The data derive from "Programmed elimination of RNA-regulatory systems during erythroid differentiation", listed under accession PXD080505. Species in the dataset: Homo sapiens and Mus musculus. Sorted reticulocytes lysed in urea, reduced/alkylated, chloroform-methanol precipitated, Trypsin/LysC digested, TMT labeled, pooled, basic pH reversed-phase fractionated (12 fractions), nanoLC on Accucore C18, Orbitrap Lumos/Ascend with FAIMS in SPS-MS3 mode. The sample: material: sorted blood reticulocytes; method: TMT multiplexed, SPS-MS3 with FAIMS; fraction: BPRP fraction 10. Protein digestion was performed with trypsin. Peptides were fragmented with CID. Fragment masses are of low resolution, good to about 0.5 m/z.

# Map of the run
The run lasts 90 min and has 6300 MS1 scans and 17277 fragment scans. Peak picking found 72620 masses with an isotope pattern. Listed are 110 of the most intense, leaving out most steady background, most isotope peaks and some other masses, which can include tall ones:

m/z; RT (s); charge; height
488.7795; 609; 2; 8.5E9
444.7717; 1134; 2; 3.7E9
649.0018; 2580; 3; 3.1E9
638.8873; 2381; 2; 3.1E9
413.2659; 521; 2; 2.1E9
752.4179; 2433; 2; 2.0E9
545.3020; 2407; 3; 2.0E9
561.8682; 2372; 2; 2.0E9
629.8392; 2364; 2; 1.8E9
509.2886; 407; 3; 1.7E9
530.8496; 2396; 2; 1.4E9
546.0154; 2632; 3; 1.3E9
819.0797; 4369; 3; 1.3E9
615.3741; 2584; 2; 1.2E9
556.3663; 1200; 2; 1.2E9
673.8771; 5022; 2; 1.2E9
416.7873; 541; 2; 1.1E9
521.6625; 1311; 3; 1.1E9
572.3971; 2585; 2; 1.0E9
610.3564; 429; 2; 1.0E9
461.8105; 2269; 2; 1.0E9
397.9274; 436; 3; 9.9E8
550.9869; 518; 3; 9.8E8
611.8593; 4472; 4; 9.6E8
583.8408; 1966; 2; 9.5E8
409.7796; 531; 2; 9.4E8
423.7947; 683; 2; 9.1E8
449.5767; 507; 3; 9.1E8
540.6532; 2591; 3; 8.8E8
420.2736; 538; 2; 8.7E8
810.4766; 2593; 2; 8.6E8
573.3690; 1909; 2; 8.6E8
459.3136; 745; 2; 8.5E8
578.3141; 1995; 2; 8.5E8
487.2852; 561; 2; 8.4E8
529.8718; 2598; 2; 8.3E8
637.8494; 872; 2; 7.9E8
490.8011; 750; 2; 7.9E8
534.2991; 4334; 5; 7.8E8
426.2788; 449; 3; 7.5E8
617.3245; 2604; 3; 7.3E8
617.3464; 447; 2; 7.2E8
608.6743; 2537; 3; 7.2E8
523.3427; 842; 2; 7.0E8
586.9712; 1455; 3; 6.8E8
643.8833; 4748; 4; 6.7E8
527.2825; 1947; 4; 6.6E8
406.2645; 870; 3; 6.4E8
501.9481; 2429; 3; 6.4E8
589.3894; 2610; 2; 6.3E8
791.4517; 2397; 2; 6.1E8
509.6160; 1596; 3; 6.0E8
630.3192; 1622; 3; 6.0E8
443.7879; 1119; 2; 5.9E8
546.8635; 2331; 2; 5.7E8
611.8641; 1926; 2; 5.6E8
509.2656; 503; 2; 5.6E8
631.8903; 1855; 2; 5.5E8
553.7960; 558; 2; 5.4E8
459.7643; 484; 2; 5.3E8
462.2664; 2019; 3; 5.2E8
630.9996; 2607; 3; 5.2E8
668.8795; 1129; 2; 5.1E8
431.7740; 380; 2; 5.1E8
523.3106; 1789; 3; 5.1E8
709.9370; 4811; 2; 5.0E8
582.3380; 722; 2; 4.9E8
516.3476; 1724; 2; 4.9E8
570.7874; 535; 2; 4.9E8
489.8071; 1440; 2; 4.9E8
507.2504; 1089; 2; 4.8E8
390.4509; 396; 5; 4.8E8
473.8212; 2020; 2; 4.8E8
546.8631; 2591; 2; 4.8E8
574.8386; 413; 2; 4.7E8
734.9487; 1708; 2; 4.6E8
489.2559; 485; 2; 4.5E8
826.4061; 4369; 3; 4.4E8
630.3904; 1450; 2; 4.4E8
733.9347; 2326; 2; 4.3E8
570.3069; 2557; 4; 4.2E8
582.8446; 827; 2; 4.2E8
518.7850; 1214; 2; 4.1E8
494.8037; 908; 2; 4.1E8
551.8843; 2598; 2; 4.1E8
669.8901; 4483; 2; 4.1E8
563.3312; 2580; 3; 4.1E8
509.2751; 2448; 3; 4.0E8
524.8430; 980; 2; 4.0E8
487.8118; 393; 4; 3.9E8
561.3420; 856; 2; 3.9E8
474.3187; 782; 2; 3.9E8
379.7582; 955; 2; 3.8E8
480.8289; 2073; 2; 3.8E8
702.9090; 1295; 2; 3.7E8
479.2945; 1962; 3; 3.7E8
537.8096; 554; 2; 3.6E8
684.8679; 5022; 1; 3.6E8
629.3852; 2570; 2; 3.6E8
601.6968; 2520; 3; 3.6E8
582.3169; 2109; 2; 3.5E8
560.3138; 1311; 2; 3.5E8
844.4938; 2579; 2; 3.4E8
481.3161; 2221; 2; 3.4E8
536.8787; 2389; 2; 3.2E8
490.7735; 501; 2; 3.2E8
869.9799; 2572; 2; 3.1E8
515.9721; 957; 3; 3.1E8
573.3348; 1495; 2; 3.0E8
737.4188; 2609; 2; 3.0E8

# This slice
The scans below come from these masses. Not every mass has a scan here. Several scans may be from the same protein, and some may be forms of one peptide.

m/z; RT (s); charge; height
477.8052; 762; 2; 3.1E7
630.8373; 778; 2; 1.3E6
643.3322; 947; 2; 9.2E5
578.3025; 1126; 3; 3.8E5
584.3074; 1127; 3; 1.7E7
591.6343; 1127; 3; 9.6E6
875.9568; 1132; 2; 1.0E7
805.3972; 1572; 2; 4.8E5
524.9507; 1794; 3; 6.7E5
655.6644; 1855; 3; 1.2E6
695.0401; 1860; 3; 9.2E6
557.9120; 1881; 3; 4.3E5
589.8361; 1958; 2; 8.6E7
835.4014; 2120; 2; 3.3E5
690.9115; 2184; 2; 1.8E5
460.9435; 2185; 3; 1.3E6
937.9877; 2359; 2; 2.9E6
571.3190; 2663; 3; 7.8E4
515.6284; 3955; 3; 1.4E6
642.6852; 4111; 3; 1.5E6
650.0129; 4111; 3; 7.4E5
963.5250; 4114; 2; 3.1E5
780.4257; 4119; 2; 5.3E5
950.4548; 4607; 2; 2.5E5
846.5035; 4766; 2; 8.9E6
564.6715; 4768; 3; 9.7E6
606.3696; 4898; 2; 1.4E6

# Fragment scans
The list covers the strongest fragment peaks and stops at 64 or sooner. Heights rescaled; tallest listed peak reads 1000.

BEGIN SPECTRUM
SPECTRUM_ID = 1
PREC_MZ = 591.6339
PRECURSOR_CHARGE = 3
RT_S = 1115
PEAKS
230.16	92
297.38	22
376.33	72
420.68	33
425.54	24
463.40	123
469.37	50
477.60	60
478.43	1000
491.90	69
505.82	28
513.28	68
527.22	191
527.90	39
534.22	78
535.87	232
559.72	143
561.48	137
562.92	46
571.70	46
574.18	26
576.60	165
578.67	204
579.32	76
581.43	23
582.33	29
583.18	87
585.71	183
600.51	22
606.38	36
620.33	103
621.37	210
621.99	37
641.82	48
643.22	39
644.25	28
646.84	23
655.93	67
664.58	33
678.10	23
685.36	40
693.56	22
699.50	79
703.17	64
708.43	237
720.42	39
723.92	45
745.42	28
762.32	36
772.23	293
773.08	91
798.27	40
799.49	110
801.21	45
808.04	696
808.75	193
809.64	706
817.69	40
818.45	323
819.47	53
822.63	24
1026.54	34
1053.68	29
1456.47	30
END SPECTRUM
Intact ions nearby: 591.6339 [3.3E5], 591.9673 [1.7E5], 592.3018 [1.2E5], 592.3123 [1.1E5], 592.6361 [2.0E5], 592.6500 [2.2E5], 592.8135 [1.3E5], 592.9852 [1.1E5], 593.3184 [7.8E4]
Fragment ions: none
Best candidate: unassigned

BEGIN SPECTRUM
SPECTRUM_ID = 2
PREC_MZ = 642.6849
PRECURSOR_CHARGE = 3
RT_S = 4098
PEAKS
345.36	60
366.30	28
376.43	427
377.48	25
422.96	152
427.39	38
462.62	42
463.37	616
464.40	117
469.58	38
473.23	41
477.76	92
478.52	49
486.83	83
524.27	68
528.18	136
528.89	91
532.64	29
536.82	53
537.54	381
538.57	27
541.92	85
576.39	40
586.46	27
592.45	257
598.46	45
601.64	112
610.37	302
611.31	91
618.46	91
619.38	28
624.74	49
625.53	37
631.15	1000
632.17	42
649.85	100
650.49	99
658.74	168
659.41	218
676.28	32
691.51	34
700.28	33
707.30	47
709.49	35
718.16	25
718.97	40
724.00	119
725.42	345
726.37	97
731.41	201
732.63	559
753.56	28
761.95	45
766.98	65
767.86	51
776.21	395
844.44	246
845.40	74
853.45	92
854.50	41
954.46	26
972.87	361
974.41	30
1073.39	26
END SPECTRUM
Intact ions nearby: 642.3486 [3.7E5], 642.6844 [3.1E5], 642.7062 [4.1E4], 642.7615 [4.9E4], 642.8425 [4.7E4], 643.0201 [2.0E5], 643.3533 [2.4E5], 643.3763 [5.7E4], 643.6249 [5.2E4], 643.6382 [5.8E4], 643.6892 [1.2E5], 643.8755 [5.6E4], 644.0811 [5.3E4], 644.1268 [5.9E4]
Fragment ions:
| m/z | ion |
|---|---|
| 376.43 | y1 +K(+229.16) |
| 463.37 | y2 +S |
| 610.37 | y3 +F |
| 725.42 | y4 +D |
| 853.45 | y5 +Q |
| 541.92 | y7++ +QT |
| 598.46 | y8++ +L |
| 618.46 | b3 +(+229.16)-MQE |
| 731.41 | b4 +L |
| 844.44 | b5 +L |
| 422.96 | b5++ |
| 486.83 | b6++ +Q |
| 537.54 | b7++ +T |
| 601.64 | b8++ +Q |
| 658.74 | b9++ +D |
| 732.63 | b10++ +F |
| 776.21 | b11++ +S |
| 649.85 | b9-H2O++ |
| 477.76 | y6++ or b6-H2O++ |
| 592.45 | b8-H2O++ or y3-H2O |
| 377.48 | y1 iso1 |
| 464.40 | y2 iso1 |
| 611.31 | y3 iso1 |
| 619.38 | b3 iso1 |
| 726.37 | y4 iso1 |
| 845.40 | b5 iso1 |
| 854.50 | y5 iso1 |
Best candidate: (+229.16)-MQELLQTQDFSK(+229.16)
Conf.: secure

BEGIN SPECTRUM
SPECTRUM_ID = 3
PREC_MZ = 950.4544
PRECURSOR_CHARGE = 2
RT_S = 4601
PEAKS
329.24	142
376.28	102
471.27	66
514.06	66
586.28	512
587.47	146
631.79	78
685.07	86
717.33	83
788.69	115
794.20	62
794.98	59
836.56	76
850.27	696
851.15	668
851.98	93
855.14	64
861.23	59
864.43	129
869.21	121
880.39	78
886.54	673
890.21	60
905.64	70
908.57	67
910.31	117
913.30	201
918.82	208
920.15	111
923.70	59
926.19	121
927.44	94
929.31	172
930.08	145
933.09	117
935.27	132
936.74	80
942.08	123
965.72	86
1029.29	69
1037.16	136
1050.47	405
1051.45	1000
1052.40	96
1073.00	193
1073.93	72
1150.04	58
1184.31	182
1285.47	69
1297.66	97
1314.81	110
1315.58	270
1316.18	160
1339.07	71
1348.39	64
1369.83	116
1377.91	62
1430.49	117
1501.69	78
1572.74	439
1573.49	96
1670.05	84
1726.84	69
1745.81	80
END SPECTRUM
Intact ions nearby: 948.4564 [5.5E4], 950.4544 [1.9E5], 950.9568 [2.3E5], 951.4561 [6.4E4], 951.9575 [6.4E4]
Fragment ions:
| m/z | ion |
|---|---|
| 850.27 | y7 |
| 329.24 | b1 +(+229.16)-V |
| 471.27 | b3 +AA |
| 586.28 | b4 +D |
| 717.33 | b5 +M |
| 864.43 | b6 +F |
| 1050.47 | b8 +AD |
| 514.06 | y4-H2O |
| 587.47 | b4 iso1 |
Best candidate: (+229.16)-VAADMFADGNFNWGR
Conf.: secure

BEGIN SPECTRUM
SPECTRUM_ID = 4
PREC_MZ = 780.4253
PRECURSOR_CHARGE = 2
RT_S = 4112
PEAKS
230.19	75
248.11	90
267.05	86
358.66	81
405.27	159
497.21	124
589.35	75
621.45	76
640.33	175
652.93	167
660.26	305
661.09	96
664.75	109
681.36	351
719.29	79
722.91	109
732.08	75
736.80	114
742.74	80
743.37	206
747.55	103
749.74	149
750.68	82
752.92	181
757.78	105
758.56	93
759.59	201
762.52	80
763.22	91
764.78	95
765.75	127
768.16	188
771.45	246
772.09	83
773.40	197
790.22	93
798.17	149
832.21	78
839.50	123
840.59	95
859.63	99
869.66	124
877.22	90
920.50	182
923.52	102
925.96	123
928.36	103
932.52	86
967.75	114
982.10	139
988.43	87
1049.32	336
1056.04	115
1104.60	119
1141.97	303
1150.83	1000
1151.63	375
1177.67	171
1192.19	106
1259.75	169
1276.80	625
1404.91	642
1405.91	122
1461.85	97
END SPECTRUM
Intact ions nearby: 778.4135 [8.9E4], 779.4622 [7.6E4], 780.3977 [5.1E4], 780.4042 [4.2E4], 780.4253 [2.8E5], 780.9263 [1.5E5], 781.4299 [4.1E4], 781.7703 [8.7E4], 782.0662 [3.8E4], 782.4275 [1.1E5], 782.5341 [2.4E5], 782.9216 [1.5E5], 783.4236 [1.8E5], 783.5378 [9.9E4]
Fragment ions:
| m/z | ion |
|---|---|
| 640.33 | y5 |
| 497.21 | b3 +(+229.16)-APV |
| 660.26 | b4 +Y |
| 773.40 | b5 +L |
| 920.50 | b6 +F |
| 1049.32 | b7 +E |
| 1177.67 | b8 +Q |
| 1276.80 | b9 +V |
| 1404.91 | b10 +Q |
| 267.05 | y2-NH3 |
| 621.45 | y10-H2O++ |
| 1259.75 | y10 or b9-NH3 |
| 771.45 | prec-H2O++ |
| 661.09 | b4 iso1 |
| 1405.91 | b10 iso1 |
Best candidate: (+229.16)-APVYLFEQVQH
Conf.: secure

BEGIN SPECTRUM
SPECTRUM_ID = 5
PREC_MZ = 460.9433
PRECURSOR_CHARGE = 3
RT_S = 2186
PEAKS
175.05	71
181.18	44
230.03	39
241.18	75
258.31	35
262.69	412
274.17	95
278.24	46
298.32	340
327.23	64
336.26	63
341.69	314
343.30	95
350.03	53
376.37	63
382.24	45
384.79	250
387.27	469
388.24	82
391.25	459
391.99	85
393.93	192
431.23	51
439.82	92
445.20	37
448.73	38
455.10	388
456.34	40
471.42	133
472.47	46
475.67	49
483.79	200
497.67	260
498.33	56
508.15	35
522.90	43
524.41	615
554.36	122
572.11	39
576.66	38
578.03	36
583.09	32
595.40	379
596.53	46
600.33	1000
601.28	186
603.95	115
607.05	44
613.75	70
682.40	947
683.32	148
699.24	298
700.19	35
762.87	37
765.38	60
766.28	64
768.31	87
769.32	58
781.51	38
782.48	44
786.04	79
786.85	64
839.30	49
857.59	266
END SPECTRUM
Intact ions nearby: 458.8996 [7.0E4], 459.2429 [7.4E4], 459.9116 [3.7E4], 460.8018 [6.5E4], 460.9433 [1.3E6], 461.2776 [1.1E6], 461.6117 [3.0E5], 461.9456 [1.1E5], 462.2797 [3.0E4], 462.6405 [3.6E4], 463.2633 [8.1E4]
Fragment ions:
| m/z | ion |
|---|---|
| 175.05 | y1 +R |
| 274.17 | y2 +V |
| 387.27 | y3 +L |
| 524.41 | y4 +H |
| 262.69 | y4++ |
| 595.40 | y5 +A |
| 298.32 | y5++ |
| 682.40 | y6 +S |
| 341.69 | y6++ |
| 781.51 | y7 +V |
| 391.25 | y7++ |
| 343.30 | b1 +(+229.16)-L |
| 471.42 | b2 +Q |
| 600.33 | b3 +E |
| 393.93 | b5++ +VS |
| 857.59 | b6 +A |
| 497.67 | b7++ +H |
| 554.36 | b8++ +L |
| 603.95 | b9++ +V |
| 384.79 | b5-H2O++ |
| 455.10 | prec-H2O+++ |
| 388.24 | y3 iso1 |
| 472.47 | b2 iso1 |
| 596.53 | y5 iso1 |
| 601.28 | b3 iso1 |
| 683.32 | y6 iso1 |
Best candidate: (+229.16)-LQEVSAHLVR
Conf.: secure

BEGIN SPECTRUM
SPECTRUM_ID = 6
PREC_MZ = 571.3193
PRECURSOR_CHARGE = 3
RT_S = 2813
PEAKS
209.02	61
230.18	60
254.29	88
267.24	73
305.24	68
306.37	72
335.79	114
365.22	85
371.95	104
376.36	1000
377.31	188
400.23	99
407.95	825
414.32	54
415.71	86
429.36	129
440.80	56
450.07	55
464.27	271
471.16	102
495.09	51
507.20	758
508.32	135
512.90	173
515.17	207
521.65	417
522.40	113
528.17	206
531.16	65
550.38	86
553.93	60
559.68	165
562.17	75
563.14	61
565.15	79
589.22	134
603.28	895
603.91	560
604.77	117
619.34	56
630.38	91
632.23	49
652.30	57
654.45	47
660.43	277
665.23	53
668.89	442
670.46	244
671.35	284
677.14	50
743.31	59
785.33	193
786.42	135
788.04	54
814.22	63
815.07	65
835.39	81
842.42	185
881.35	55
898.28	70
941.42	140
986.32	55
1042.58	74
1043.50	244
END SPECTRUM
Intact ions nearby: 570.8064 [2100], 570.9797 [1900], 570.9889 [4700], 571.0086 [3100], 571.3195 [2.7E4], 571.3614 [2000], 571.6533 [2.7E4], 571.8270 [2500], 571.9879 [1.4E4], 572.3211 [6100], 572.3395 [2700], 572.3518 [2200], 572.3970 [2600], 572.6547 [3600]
Fragment ions:
| m/z | ion |
|---|---|
| 376.36 | y1 +K(+229.16) |
| 507.20 | y2 +M |
| 254.29 | y2++ |
| 670.46 | y3 +Y |
| 335.79 | y3++ |
| 785.33 | y4 +D |
| 450.07 | y5++ +L |
| 400.23 | b2 +(+229.16)-GI |
| 743.31 | b5 +TQN |
| 407.95 | b6++ +A |
| 464.27 | b7++ +L |
| 1042.58 | b8 +D |
| 521.65 | b8++ |
| 603.28 | b9++ +Y |
| 668.89 | b10++ +M |
| 652.30 | y3-H2O |
| 512.90 | b8-H2O++ |
| 377.31 | y1 iso1 |
| 508.32 | y2 iso1 |
Best candidate: (+229.16)-GITQNALDYMK(+229.16)
Conf.: secure

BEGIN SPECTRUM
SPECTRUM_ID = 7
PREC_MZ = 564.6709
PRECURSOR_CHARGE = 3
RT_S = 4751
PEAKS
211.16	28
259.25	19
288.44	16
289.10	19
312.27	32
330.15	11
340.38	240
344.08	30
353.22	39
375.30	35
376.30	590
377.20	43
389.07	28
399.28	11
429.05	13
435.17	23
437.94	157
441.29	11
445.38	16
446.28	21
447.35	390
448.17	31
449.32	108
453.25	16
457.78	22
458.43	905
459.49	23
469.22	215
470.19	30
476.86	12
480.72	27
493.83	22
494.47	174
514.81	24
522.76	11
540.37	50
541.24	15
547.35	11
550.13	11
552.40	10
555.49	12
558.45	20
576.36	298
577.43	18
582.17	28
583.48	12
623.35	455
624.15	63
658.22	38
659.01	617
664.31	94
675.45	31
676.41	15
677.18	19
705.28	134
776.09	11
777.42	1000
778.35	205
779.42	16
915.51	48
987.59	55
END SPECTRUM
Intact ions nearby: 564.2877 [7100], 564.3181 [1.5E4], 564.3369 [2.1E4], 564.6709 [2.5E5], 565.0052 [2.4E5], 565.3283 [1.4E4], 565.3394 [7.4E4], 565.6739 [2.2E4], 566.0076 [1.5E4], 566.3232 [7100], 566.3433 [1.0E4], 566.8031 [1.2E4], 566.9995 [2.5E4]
Fragment ions:
| m/z | ion |
|---|---|
| 376.30 | y1 +K(+229.16) |
| 447.35 | y2 +A |
| 576.36 | y3 +E |
| 705.28 | y4 +E |
| 353.22 | y4++ |
| 915.51 | y6 +PL |
| 458.43 | y6++ |
| 514.81 | y7++ +L |
| 664.31 | b4 |
| 777.42 | b5 +L |
| 437.94 | b6++ +P |
| 987.59 | b7 +L |
| 494.47 | b7++ |
| 623.35 | b9++ +EE |
| 659.01 | b10++ +A |
| 449.32 | y6-H2O++ |
| 377.20 | y1 iso1 |
| 448.17 | y2 iso1 |
| 577.43 | y3 iso1 |
| 778.35 | b5 iso1 |
Best candidate: (+229.16)-TSFVLPLEEAK(+229.16)
Conf.: secure

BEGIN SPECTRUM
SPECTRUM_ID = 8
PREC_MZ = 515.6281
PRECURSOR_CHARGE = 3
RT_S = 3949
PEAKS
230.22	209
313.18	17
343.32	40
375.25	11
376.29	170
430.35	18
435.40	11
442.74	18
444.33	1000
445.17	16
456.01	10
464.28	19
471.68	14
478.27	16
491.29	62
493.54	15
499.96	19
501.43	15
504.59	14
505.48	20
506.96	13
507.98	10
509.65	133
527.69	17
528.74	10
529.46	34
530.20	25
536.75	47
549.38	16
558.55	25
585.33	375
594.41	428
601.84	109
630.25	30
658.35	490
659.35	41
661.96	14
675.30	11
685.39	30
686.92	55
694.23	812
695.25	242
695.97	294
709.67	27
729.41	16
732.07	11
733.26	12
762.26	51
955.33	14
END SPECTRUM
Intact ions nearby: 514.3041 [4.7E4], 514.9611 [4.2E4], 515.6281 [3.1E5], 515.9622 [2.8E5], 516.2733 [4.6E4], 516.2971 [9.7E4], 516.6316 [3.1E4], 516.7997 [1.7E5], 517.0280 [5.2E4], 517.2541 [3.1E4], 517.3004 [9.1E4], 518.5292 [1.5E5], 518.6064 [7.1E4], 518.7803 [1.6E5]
Fragment ions: none
Best candidate: not identified

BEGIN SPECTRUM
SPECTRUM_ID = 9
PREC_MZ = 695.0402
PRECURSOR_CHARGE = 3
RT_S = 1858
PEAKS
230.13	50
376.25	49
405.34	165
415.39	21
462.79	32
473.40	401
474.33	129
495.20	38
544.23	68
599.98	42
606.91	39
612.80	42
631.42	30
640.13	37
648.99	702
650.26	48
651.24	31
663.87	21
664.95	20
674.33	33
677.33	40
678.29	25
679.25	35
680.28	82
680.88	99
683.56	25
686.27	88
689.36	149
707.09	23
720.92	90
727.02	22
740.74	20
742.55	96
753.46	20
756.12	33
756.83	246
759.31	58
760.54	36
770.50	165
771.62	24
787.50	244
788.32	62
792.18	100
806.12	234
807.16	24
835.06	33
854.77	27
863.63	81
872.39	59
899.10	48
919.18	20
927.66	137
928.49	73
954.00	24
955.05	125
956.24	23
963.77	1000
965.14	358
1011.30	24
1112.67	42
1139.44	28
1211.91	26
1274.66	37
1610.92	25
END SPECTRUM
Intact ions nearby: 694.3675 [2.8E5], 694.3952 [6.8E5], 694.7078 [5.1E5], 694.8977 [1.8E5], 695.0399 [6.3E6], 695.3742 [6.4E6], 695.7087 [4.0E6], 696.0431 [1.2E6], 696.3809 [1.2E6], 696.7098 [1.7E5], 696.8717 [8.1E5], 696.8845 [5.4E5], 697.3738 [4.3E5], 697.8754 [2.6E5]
Fragment ions: none
Best candidate: no confident match

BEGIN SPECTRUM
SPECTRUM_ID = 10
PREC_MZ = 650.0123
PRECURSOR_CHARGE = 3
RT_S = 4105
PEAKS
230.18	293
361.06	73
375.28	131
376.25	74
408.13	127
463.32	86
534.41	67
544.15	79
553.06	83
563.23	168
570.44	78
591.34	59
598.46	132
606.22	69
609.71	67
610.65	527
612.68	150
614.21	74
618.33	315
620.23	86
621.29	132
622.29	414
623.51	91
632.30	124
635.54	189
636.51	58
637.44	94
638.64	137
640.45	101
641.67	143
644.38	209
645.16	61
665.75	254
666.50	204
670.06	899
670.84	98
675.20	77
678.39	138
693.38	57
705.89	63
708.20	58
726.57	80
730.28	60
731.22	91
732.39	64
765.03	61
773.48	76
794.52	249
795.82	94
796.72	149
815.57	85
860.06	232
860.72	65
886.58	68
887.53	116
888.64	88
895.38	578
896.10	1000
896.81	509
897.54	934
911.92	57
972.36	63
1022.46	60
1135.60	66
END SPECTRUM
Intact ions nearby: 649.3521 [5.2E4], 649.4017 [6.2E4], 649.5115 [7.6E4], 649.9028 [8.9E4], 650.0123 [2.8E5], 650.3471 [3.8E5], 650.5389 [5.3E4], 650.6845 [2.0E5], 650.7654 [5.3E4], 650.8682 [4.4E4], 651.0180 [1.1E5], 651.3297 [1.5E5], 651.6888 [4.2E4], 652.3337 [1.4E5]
Fragment ions:
| m/z | ion |
|---|---|
| 463.32 | y2 +SK(+229.16) |
| 610.65 | y3 +F |
| 553.06 | y7++ |
| 665.75 | y9++ +LL |
| 794.52 | y11++ +QE |
| 361.06 | b1 +(+229.16)-M |
| 618.33 | b3 +QE |
| 731.22 | b4 +L |
| 972.36 | b6 +LQ |
| 670.06 | b9++ +TQD(+21.98) |
| 644.38 | prec-H2O+++ |
Best candidate: (+229.16)-MQELLQTQDFSK(+229.16), carrying a sodium ion in place of a proton (+21.982 Da) at an undetermined site
Conf.: uncertain

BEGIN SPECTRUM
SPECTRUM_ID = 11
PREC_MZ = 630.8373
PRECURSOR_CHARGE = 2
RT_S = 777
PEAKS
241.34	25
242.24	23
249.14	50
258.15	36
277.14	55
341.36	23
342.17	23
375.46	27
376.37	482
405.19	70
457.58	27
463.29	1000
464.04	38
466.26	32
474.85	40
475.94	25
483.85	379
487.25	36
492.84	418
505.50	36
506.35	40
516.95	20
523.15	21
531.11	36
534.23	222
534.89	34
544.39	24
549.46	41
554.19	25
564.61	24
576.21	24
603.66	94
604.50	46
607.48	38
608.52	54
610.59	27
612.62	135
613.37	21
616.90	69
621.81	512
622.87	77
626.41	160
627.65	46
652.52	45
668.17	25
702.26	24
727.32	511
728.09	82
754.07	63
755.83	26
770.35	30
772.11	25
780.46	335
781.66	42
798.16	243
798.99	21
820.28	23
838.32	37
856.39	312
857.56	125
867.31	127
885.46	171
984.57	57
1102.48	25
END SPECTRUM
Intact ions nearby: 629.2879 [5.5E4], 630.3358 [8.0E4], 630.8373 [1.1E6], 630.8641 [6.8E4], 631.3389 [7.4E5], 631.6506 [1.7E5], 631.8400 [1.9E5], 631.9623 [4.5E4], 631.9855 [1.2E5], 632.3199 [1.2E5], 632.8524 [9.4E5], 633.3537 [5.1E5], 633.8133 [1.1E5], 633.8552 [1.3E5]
Fragment ions:
| m/z | ion |
|---|---|
| 376.37 | y1 +K(+229.16) |
| 463.29 | y2 +S |
| 626.41 | y3 +Y |
| 727.32 | y4 +T |
| 856.39 | y5 +E |
| 984.57 | y6 +Q |
| 492.84 | y6++ |
| 277.14 | b2 +YL |
| 405.19 | b3 +Q |
| 534.23 | b4 +E |
| 798.16 | b6 +TY |
| 885.46 | b7 +S |
| 483.85 | y6-H2O++ |
| 780.46 | b6-H2O |
| 867.31 | b7-H2O |
| 249.14 | a2 |
| 621.81 | prec-H2O++ |
| 798.99 | b6 iso1 |
| 857.56 | y5 iso1 |
Best candidate: YLQETYSK(+229.16)
Conf.: secure

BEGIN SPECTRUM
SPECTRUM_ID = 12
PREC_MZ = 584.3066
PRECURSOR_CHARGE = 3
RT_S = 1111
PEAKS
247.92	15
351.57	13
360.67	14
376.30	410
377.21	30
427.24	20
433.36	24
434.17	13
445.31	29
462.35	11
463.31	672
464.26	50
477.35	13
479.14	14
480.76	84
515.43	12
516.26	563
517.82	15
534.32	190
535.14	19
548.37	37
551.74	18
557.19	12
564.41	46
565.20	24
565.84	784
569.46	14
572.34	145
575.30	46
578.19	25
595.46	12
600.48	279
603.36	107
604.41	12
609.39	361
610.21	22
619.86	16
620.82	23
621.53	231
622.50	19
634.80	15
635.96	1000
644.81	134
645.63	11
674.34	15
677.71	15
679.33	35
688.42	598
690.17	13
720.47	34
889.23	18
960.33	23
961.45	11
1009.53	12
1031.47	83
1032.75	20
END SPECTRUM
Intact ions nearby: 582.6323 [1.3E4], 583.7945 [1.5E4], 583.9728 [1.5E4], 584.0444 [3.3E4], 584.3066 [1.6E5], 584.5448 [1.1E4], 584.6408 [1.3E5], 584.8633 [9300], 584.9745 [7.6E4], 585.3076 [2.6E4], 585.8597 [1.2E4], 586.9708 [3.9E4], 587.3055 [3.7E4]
Fragment ions:
| m/z | ion |
|---|---|
| 376.30 | y1 +K(+229.16) |
| 463.31 | y2 +S |
| 534.32 | y3 +A |
| 621.53 | y4 +S |
| 720.47 | y5 +V |
| 960.33 | b7 |
| 480.76 | b7++ |
| 1031.47 | b8 +A |
| 516.26 | b8++ |
| 565.84 | b9++ +V |
| 609.39 | b10++ +S |
| 644.81 | b11++ +A |
| 688.42 | b12++ +S |
| 603.36 | y4-H2O |
| 600.48 | b10-H2O++ |
| 635.96 | b11-H2O++ |
| 679.33 | b12-H2O++ |
| 377.21 | y1 iso1 |
| 464.26 | y2 iso1 |
| 535.14 | y3 iso1 |
| 604.41 | y4-H2O iso1 |
| 622.50 | y4 iso1 |
| 961.45 | b7 iso1 |
Best candidate: (+229.16)-PC(+57.02)SEDAAAVSASK(+229.16)
Conf.: secure

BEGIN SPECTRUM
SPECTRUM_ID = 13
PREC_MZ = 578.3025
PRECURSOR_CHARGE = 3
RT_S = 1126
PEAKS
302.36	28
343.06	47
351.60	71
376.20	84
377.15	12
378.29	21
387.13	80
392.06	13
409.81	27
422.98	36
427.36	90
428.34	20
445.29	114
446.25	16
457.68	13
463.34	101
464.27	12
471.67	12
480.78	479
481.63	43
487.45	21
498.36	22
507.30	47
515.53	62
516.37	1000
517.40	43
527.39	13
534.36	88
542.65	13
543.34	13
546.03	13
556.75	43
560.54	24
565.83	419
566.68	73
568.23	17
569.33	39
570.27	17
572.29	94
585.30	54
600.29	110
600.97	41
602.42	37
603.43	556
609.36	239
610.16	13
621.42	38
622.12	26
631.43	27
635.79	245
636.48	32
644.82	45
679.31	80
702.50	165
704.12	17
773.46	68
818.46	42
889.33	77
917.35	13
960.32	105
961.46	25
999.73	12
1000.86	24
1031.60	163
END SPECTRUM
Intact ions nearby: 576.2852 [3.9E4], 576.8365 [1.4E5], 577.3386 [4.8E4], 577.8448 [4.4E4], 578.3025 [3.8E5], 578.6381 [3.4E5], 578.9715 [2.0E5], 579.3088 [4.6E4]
Fragment ions: none
Best candidate: no confident match

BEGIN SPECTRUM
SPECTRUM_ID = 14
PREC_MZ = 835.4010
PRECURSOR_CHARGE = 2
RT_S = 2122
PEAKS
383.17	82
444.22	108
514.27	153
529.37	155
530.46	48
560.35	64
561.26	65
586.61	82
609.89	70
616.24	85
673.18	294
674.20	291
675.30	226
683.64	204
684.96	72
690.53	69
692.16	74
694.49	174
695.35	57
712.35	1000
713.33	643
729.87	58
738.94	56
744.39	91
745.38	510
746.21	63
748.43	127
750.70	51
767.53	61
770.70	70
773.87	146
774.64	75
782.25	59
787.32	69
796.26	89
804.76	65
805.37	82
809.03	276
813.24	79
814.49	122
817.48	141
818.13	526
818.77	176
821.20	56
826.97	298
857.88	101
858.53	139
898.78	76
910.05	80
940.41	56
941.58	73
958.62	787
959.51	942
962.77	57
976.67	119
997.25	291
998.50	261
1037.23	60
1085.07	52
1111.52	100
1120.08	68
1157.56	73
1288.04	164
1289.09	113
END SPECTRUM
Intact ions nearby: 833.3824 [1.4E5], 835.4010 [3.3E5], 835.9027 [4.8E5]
Fragment ions:
| m/z | ion |
|---|---|
| 383.17 | y3 +NSY |
| 514.27 | y4 +M |
| 712.35 | y6 +PT |
| 997.25 | y9 +PST |
| 529.37 | b3 +(+229.16)-GLE |
| 586.61 | b4 +G |
| 673.18 | b5 +S |
| 958.62 | b8 +PST |
| 940.41 | b8-H2O |
| 530.46 | b3 iso1 |
Best candidate: (+229.16)-GLEGSPSTPTMNSY
Conf.: secure

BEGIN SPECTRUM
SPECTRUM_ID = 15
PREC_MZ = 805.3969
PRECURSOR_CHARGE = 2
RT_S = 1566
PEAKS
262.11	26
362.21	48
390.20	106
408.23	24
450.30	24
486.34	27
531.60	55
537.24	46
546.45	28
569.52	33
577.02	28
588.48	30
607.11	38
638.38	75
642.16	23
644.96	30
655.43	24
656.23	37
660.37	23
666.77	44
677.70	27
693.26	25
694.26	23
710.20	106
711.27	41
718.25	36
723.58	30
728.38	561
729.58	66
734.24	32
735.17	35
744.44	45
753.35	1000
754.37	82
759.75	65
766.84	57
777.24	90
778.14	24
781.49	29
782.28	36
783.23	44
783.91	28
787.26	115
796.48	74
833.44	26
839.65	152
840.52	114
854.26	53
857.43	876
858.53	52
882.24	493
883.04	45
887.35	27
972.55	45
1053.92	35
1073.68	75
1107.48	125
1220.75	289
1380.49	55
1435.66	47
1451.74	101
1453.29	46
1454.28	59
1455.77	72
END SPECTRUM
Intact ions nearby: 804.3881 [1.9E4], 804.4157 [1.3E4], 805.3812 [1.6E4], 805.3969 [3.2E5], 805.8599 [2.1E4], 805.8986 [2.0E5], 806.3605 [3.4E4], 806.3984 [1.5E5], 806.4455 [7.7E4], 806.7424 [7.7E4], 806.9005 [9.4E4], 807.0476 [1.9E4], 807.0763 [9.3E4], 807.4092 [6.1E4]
Fragment ions:
| m/z | ion |
|---|---|
| 262.11 | y2 +SR |
| 728.38 | y6 |
| 857.43 | y7 +E |
| 972.55 | y8 +D |
| 537.24 | b2 +(+229.16)-C(+57.02)F |
| 638.38 | b3 +T |
| 753.35 | b4 +D |
| 882.24 | b5 +E |
| 1107.48 | b7 +PQ |
| 1435.66 | b10 +LQS |
| 486.34 | y4-NH3 |
| 362.21 | a1 |
| 390.20 | b1 or y3 |
| 1220.75 | y10 or b8 |
| 796.48 | prec-H2O++ |
| 729.58 | y6 iso1 |
| 754.37 | b4 iso1 |
| 858.53 | y7 iso1 |
| 883.04 | b5 iso1 |
Best candidate: (+229.16)-C(+57.02)FTDEPQLQSR
Conf.: secure

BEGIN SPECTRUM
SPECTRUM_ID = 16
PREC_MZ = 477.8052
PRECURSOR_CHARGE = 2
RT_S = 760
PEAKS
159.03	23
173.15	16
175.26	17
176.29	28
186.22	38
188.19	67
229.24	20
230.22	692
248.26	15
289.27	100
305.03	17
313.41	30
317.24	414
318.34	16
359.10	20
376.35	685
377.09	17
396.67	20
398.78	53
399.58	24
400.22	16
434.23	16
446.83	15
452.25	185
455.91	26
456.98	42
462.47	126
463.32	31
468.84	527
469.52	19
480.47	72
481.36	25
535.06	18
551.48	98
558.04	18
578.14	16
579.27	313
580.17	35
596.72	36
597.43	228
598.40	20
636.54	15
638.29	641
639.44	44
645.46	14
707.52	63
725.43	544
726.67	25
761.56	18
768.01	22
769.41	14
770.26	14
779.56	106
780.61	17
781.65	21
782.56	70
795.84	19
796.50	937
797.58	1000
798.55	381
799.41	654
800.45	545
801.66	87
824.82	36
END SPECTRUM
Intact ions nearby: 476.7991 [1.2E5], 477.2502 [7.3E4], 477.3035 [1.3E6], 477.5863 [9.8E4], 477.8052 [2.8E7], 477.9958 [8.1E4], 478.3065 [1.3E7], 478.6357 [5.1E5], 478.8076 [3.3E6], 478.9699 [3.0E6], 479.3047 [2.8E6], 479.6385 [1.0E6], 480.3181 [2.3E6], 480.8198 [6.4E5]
Fragment ions: none
Best candidate: no reliable match

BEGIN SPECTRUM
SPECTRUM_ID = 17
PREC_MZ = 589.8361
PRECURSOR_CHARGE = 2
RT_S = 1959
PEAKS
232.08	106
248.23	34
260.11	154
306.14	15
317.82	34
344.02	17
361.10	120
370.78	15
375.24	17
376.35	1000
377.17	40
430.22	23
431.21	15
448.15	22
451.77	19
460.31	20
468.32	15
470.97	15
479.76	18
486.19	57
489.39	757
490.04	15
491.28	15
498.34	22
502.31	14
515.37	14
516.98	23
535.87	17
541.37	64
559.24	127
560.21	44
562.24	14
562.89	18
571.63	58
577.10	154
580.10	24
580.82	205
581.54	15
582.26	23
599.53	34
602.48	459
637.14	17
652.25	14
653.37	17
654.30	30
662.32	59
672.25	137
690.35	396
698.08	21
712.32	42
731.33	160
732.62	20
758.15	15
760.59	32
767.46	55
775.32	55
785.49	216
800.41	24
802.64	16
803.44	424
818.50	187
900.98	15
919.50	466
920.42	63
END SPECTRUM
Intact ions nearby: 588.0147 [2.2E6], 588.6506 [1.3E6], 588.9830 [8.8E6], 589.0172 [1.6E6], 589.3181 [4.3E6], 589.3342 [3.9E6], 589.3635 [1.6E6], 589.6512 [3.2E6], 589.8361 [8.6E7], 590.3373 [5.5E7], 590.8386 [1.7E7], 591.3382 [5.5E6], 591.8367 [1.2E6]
Fragment ions:
| m/z | ion |
|---|---|
| 376.35 | y1 +K(+229.16) |
| 489.39 | y2 +L |
| 602.48 | y3 +L |
| 731.33 | y4 +E |
| 818.50 | y5 +S |
| 919.50 | y6 +T |
| 260.11 | b2 +C(+57.02)V |
| 361.10 | b3 +T |
| 448.15 | b4 +S |
| 577.10 | b5 +E |
| 690.35 | b6 +L |
| 803.44 | b7 +L |
| 430.22 | b4-H2O |
| 559.24 | b5-H2O |
| 672.25 | b6-H2O |
| 785.49 | b7-H2O |
| 232.08 | a2 |
| 662.32 | a6 |
| 580.82 | prec-H2O++ |
| 377.17 | y1 iso1 |
| 920.42 | y6 iso1 |
Best candidate: C(+57.02)VTSELLK(+229.16)
Conf.: secure

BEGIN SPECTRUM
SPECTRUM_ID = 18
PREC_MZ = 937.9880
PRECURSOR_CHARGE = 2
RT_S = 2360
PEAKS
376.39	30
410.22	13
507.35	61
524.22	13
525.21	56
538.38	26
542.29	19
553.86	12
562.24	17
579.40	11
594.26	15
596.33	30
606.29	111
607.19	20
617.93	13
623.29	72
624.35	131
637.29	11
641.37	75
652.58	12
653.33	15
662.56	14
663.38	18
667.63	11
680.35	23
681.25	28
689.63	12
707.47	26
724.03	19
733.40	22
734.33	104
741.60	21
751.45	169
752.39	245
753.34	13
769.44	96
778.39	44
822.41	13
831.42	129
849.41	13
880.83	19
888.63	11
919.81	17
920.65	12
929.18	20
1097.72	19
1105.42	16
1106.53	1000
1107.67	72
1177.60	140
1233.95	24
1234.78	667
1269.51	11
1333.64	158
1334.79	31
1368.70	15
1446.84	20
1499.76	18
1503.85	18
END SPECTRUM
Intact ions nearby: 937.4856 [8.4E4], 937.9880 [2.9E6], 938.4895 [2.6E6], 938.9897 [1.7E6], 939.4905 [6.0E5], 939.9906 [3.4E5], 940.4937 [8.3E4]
Fragment ions:
| m/z | ion |
|---|---|
| 376.39 | y1 +K(+229.16) |
| 507.35 | y2 +M |
| 606.29 | y3 +V |
| 778.39 | y5 +GD |
| 1106.53 | y8 +PAC(+57.02) |
| 1177.60 | y9 +A |
| 1234.78 | y10 +G |
| 1333.64 | y11 +V |
| 831.42 | y15++ |
| 641.37 | b7 |
| 769.44 | b9 +GA |
| 1368.70 | b15 |
| 525.21 | b6-NH3 |
| 623.29 | b7-H2O |
| 624.35 | b7-NH3 |
| 680.35 | b8-H2O |
| 681.25 | b8-NH3 |
| 751.45 | b9-H2O |
| 752.39 | b9-NH3 or y13++ |
| 607.19 | y3 iso1 |
| 1107.67 | y8 iso1 |
| 1334.79 | y11 iso1 |
Best candidate: NVGTGLVGAPAC(+57.02)GDVMK(+229.16)
Conf.: secure

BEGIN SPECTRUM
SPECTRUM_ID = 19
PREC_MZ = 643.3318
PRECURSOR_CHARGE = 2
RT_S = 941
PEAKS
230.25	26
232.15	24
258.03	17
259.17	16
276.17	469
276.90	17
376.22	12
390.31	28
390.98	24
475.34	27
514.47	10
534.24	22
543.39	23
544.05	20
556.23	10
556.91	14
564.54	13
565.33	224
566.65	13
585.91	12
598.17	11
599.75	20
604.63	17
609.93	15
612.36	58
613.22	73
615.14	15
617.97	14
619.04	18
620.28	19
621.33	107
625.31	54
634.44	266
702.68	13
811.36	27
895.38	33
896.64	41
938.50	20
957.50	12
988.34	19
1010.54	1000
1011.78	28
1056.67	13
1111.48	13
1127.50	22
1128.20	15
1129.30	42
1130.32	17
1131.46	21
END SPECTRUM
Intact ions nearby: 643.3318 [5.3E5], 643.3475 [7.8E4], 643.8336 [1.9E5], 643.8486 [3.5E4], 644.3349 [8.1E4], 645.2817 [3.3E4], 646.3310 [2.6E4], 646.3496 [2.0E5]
Fragment ions:
| m/z | ion |
|---|---|
| 276.17 | y2 +TR |
| 390.98 | y3 +D |
| 895.38 | b6 |
| 1010.54 | b7 +D |
| 634.44 | prec-H2O++ |
Best candidate: (+229.16)-VTNLSEDTR + a sodium ion in place of a proton (+21.982 Da) (site open)
Conf.: probable

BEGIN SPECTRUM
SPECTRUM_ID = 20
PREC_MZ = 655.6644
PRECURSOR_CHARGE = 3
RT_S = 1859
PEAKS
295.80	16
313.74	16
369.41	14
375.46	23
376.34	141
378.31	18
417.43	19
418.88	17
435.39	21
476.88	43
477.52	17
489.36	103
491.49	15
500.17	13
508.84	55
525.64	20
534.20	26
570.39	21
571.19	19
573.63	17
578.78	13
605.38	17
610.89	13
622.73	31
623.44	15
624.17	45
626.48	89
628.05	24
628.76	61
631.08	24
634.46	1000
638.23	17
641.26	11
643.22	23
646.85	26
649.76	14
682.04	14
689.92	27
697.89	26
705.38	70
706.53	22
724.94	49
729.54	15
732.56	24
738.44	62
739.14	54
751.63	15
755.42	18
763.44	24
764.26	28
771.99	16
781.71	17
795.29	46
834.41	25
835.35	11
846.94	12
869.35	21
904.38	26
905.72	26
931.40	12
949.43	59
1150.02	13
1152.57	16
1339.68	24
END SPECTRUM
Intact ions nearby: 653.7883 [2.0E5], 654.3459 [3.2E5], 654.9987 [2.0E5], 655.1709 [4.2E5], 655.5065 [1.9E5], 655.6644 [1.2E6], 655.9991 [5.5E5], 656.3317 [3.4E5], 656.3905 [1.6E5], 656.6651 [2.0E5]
Fragment ions:
| m/z | ion |
|---|---|
| 376.34 | y1 +K(+229.16) |
| 489.36 | y2 +I |
| 626.48 | y3 +H |
| 435.39 | y5++ +NE |
| 508.84 | y6++ +M(+15.99) |
| 631.08 | y8++ +ED |
| 705.38 | b4 |
| 834.41 | b5 +E |
| 949.43 | b6 +D |
| 1339.68 | b9 +M(+15.99)NE |
| 706.53 | b4 iso1 |
| 835.35 | b5 iso1 |
Best candidate: (+229.16)-FNVDEDM(+15.99)NEHIK(+229.16)
Conf.: secure

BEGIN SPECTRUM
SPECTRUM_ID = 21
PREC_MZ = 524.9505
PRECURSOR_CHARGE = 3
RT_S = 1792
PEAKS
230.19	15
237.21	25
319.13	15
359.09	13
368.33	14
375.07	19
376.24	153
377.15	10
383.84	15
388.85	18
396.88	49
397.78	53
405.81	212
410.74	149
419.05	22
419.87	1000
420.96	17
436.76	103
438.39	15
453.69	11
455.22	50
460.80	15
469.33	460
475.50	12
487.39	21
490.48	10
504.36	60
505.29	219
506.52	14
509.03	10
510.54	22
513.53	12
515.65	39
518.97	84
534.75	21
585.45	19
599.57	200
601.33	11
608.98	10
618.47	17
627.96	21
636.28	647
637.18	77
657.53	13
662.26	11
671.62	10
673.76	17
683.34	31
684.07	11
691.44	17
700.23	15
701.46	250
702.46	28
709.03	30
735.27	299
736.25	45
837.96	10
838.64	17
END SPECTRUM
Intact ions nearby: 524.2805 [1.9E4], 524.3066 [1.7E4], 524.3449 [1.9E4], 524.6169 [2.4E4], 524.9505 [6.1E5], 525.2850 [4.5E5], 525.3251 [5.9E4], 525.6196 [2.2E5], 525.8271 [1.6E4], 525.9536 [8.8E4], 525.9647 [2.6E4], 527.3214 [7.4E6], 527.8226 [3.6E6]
Fragment ions:
| m/z | ion |
|---|---|
| 376.24 | y4 |
| 505.29 | y5 +E |
| 636.28 | y6 +M |
| 735.27 | y7 +V |
| 436.76 | y8++ +H |
| 515.65 | y10++ +GT |
| 701.46 | b5 |
| 419.87 | b6++ +H |
| 469.33 | b7++ +V |
| 534.75 | b8++ +M |
| 599.57 | b9++ +E |
| 627.96 | b10++ +G |
| 410.74 | b6-H2O++ |
| 518.97 | prec-H2O+++ |
| 377.15 | y4 iso1 |
| 637.18 | y6 iso1 |
| 702.46 | b5 iso1 |
| 736.25 | y7 iso1 |
Best candidate: (+229.16)-LLSGTHVMEGSGR
Conf.: secure

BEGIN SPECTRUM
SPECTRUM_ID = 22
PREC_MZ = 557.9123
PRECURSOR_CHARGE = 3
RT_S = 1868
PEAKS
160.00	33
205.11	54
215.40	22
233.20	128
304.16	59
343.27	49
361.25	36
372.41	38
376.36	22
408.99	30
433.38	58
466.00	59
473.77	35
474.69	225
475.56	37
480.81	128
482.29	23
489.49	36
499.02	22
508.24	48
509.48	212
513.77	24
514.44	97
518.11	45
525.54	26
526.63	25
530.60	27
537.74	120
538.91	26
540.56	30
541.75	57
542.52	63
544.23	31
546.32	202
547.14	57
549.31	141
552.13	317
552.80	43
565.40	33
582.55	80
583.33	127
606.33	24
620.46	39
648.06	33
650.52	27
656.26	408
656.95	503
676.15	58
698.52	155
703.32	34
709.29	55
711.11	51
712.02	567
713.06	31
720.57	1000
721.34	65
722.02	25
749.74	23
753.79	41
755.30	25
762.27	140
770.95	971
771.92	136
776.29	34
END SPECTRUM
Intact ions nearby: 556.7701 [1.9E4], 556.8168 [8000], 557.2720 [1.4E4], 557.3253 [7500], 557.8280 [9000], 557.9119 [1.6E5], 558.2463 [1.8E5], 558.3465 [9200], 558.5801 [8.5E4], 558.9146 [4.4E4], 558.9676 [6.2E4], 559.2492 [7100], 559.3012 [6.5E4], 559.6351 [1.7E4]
Fragment ions:
| m/z | ion |
|---|---|
| 304.16 | y2 +ER |
| 433.38 | y3 +E |
| 709.29 | y5 +FE |
| 509.48 | y8++ +GHN |
| 656.26 | y10++ +FF |
| 720.57 | y11++ +Q |
| 770.95 | y12++ +T |
| 514.44 | y12+++ |
| 233.20 | b2 +MT |
| 361.25 | b3 +Q |
| 508.24 | b4 +F |
| 205.11 | a2 |
| 480.81 | y7++ or y11+++ |
| 762.27 | y12-H2O++ or y12-NH3++ |
| 552.13 | prec-H2O+++ |
Best candidate: MTQFFGHNFEEER
Conf.: secure

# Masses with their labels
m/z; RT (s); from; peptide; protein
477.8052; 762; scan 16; unlabelled; -
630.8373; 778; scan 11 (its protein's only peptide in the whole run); YLQETYSK(+229.16); Ube2c (rests on one peptide)
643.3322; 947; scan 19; (+229.16)-VTNLSEDTR and a sodium ion in place of a proton (+21.982 Da), position not fixed by the fragments; Eif3g
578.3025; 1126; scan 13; unlabelled; -
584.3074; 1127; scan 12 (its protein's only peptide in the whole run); (+229.16)-PC(+57.02)SEDAAAVSASK(+229.16); Dut (rests on one peptide)
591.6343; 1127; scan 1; unlabelled; -
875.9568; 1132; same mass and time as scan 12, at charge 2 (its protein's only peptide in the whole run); (+229.16)-PC(+57.02)SEDAAAVSASK(+229.16); Dut (rests on one peptide)
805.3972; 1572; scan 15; (+229.16)-C(+57.02)FTDEPQLQSR; Gvin1
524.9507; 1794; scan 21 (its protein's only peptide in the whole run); (+229.16)-LLSGTHVMEGSGR; Atp2b4 (or a close relative) (rests on one peptide)
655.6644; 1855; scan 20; (+229.16)-FNVDEDM(+15.99)NEHIK(+229.16); Rsad2
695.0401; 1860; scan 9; unlabelled; -
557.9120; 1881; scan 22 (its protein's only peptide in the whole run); MTQFFGHNFEEER; Dmxl1 (rests on one peptide)
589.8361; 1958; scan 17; C(+57.02)VTSELLK(+229.16); Eif3g
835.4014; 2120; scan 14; (+229.16)-GLEGSPSTPTMNSY; Vac14
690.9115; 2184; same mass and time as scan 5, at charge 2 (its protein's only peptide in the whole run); (+229.16)-LQEVSAHLVR; Armc6 (rests on one peptide)
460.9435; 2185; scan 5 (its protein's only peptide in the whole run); (+229.16)-LQEVSAHLVR; Armc6 (rests on one peptide)
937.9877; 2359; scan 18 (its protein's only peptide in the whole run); NVGTGLVGAPAC(+57.02)GDVMK(+229.16); Iscu (rests on one peptide)
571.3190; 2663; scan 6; (+229.16)-GITQNALDYMK(+229.16); Ubr4
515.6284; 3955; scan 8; unlabelled; -
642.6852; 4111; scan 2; (+229.16)-MQELLQTQDFSK(+229.16); Ehd1
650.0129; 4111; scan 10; (+229.16)-MQELLQTQDFSK(+229.16) and a sodium ion in place of a proton (+21.982 Da), position not fixed by the fragments (only a guess); Ehd1, if the peptide is right
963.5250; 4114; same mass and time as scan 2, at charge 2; (+229.16)-MQELLQTQDFSK(+229.16); Ehd1
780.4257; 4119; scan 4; (+229.16)-APVYLFEQVQH; Ubr4
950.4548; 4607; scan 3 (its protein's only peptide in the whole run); (+229.16)-VAADMFADGNFNWGR; Bax (rests on one peptide)
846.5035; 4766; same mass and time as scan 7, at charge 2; (+229.16)-TSFVLPLEEAK(+229.16); Rsad2
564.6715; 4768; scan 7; (+229.16)-TSFVLPLEEAK(+229.16); Rsad2
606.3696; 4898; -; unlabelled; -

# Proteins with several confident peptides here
- Scans 4 and 6: 2 peptides of E3 ubiquitin-protein ligase UBR4 (Ubr4, A2AN08). These scans cover residues 872-882 and 4683-4693 of its 5180 residues.
- Scans 7 and 20: 2 peptides of S-adenosylmethionine-dependent nucleotide dehydratase RSAD2 (Rsad2, Q8CBB9). These scans cover residues 97-107 and 228-239 of its 362 residues.
- Scans 17 and 19: 2 peptides of Eukaryotic translation initiation factor 3 subunit G (Eif3g, Q9Z1D1). These scans cover residues 25-32 and 243-251 of its 320 residues.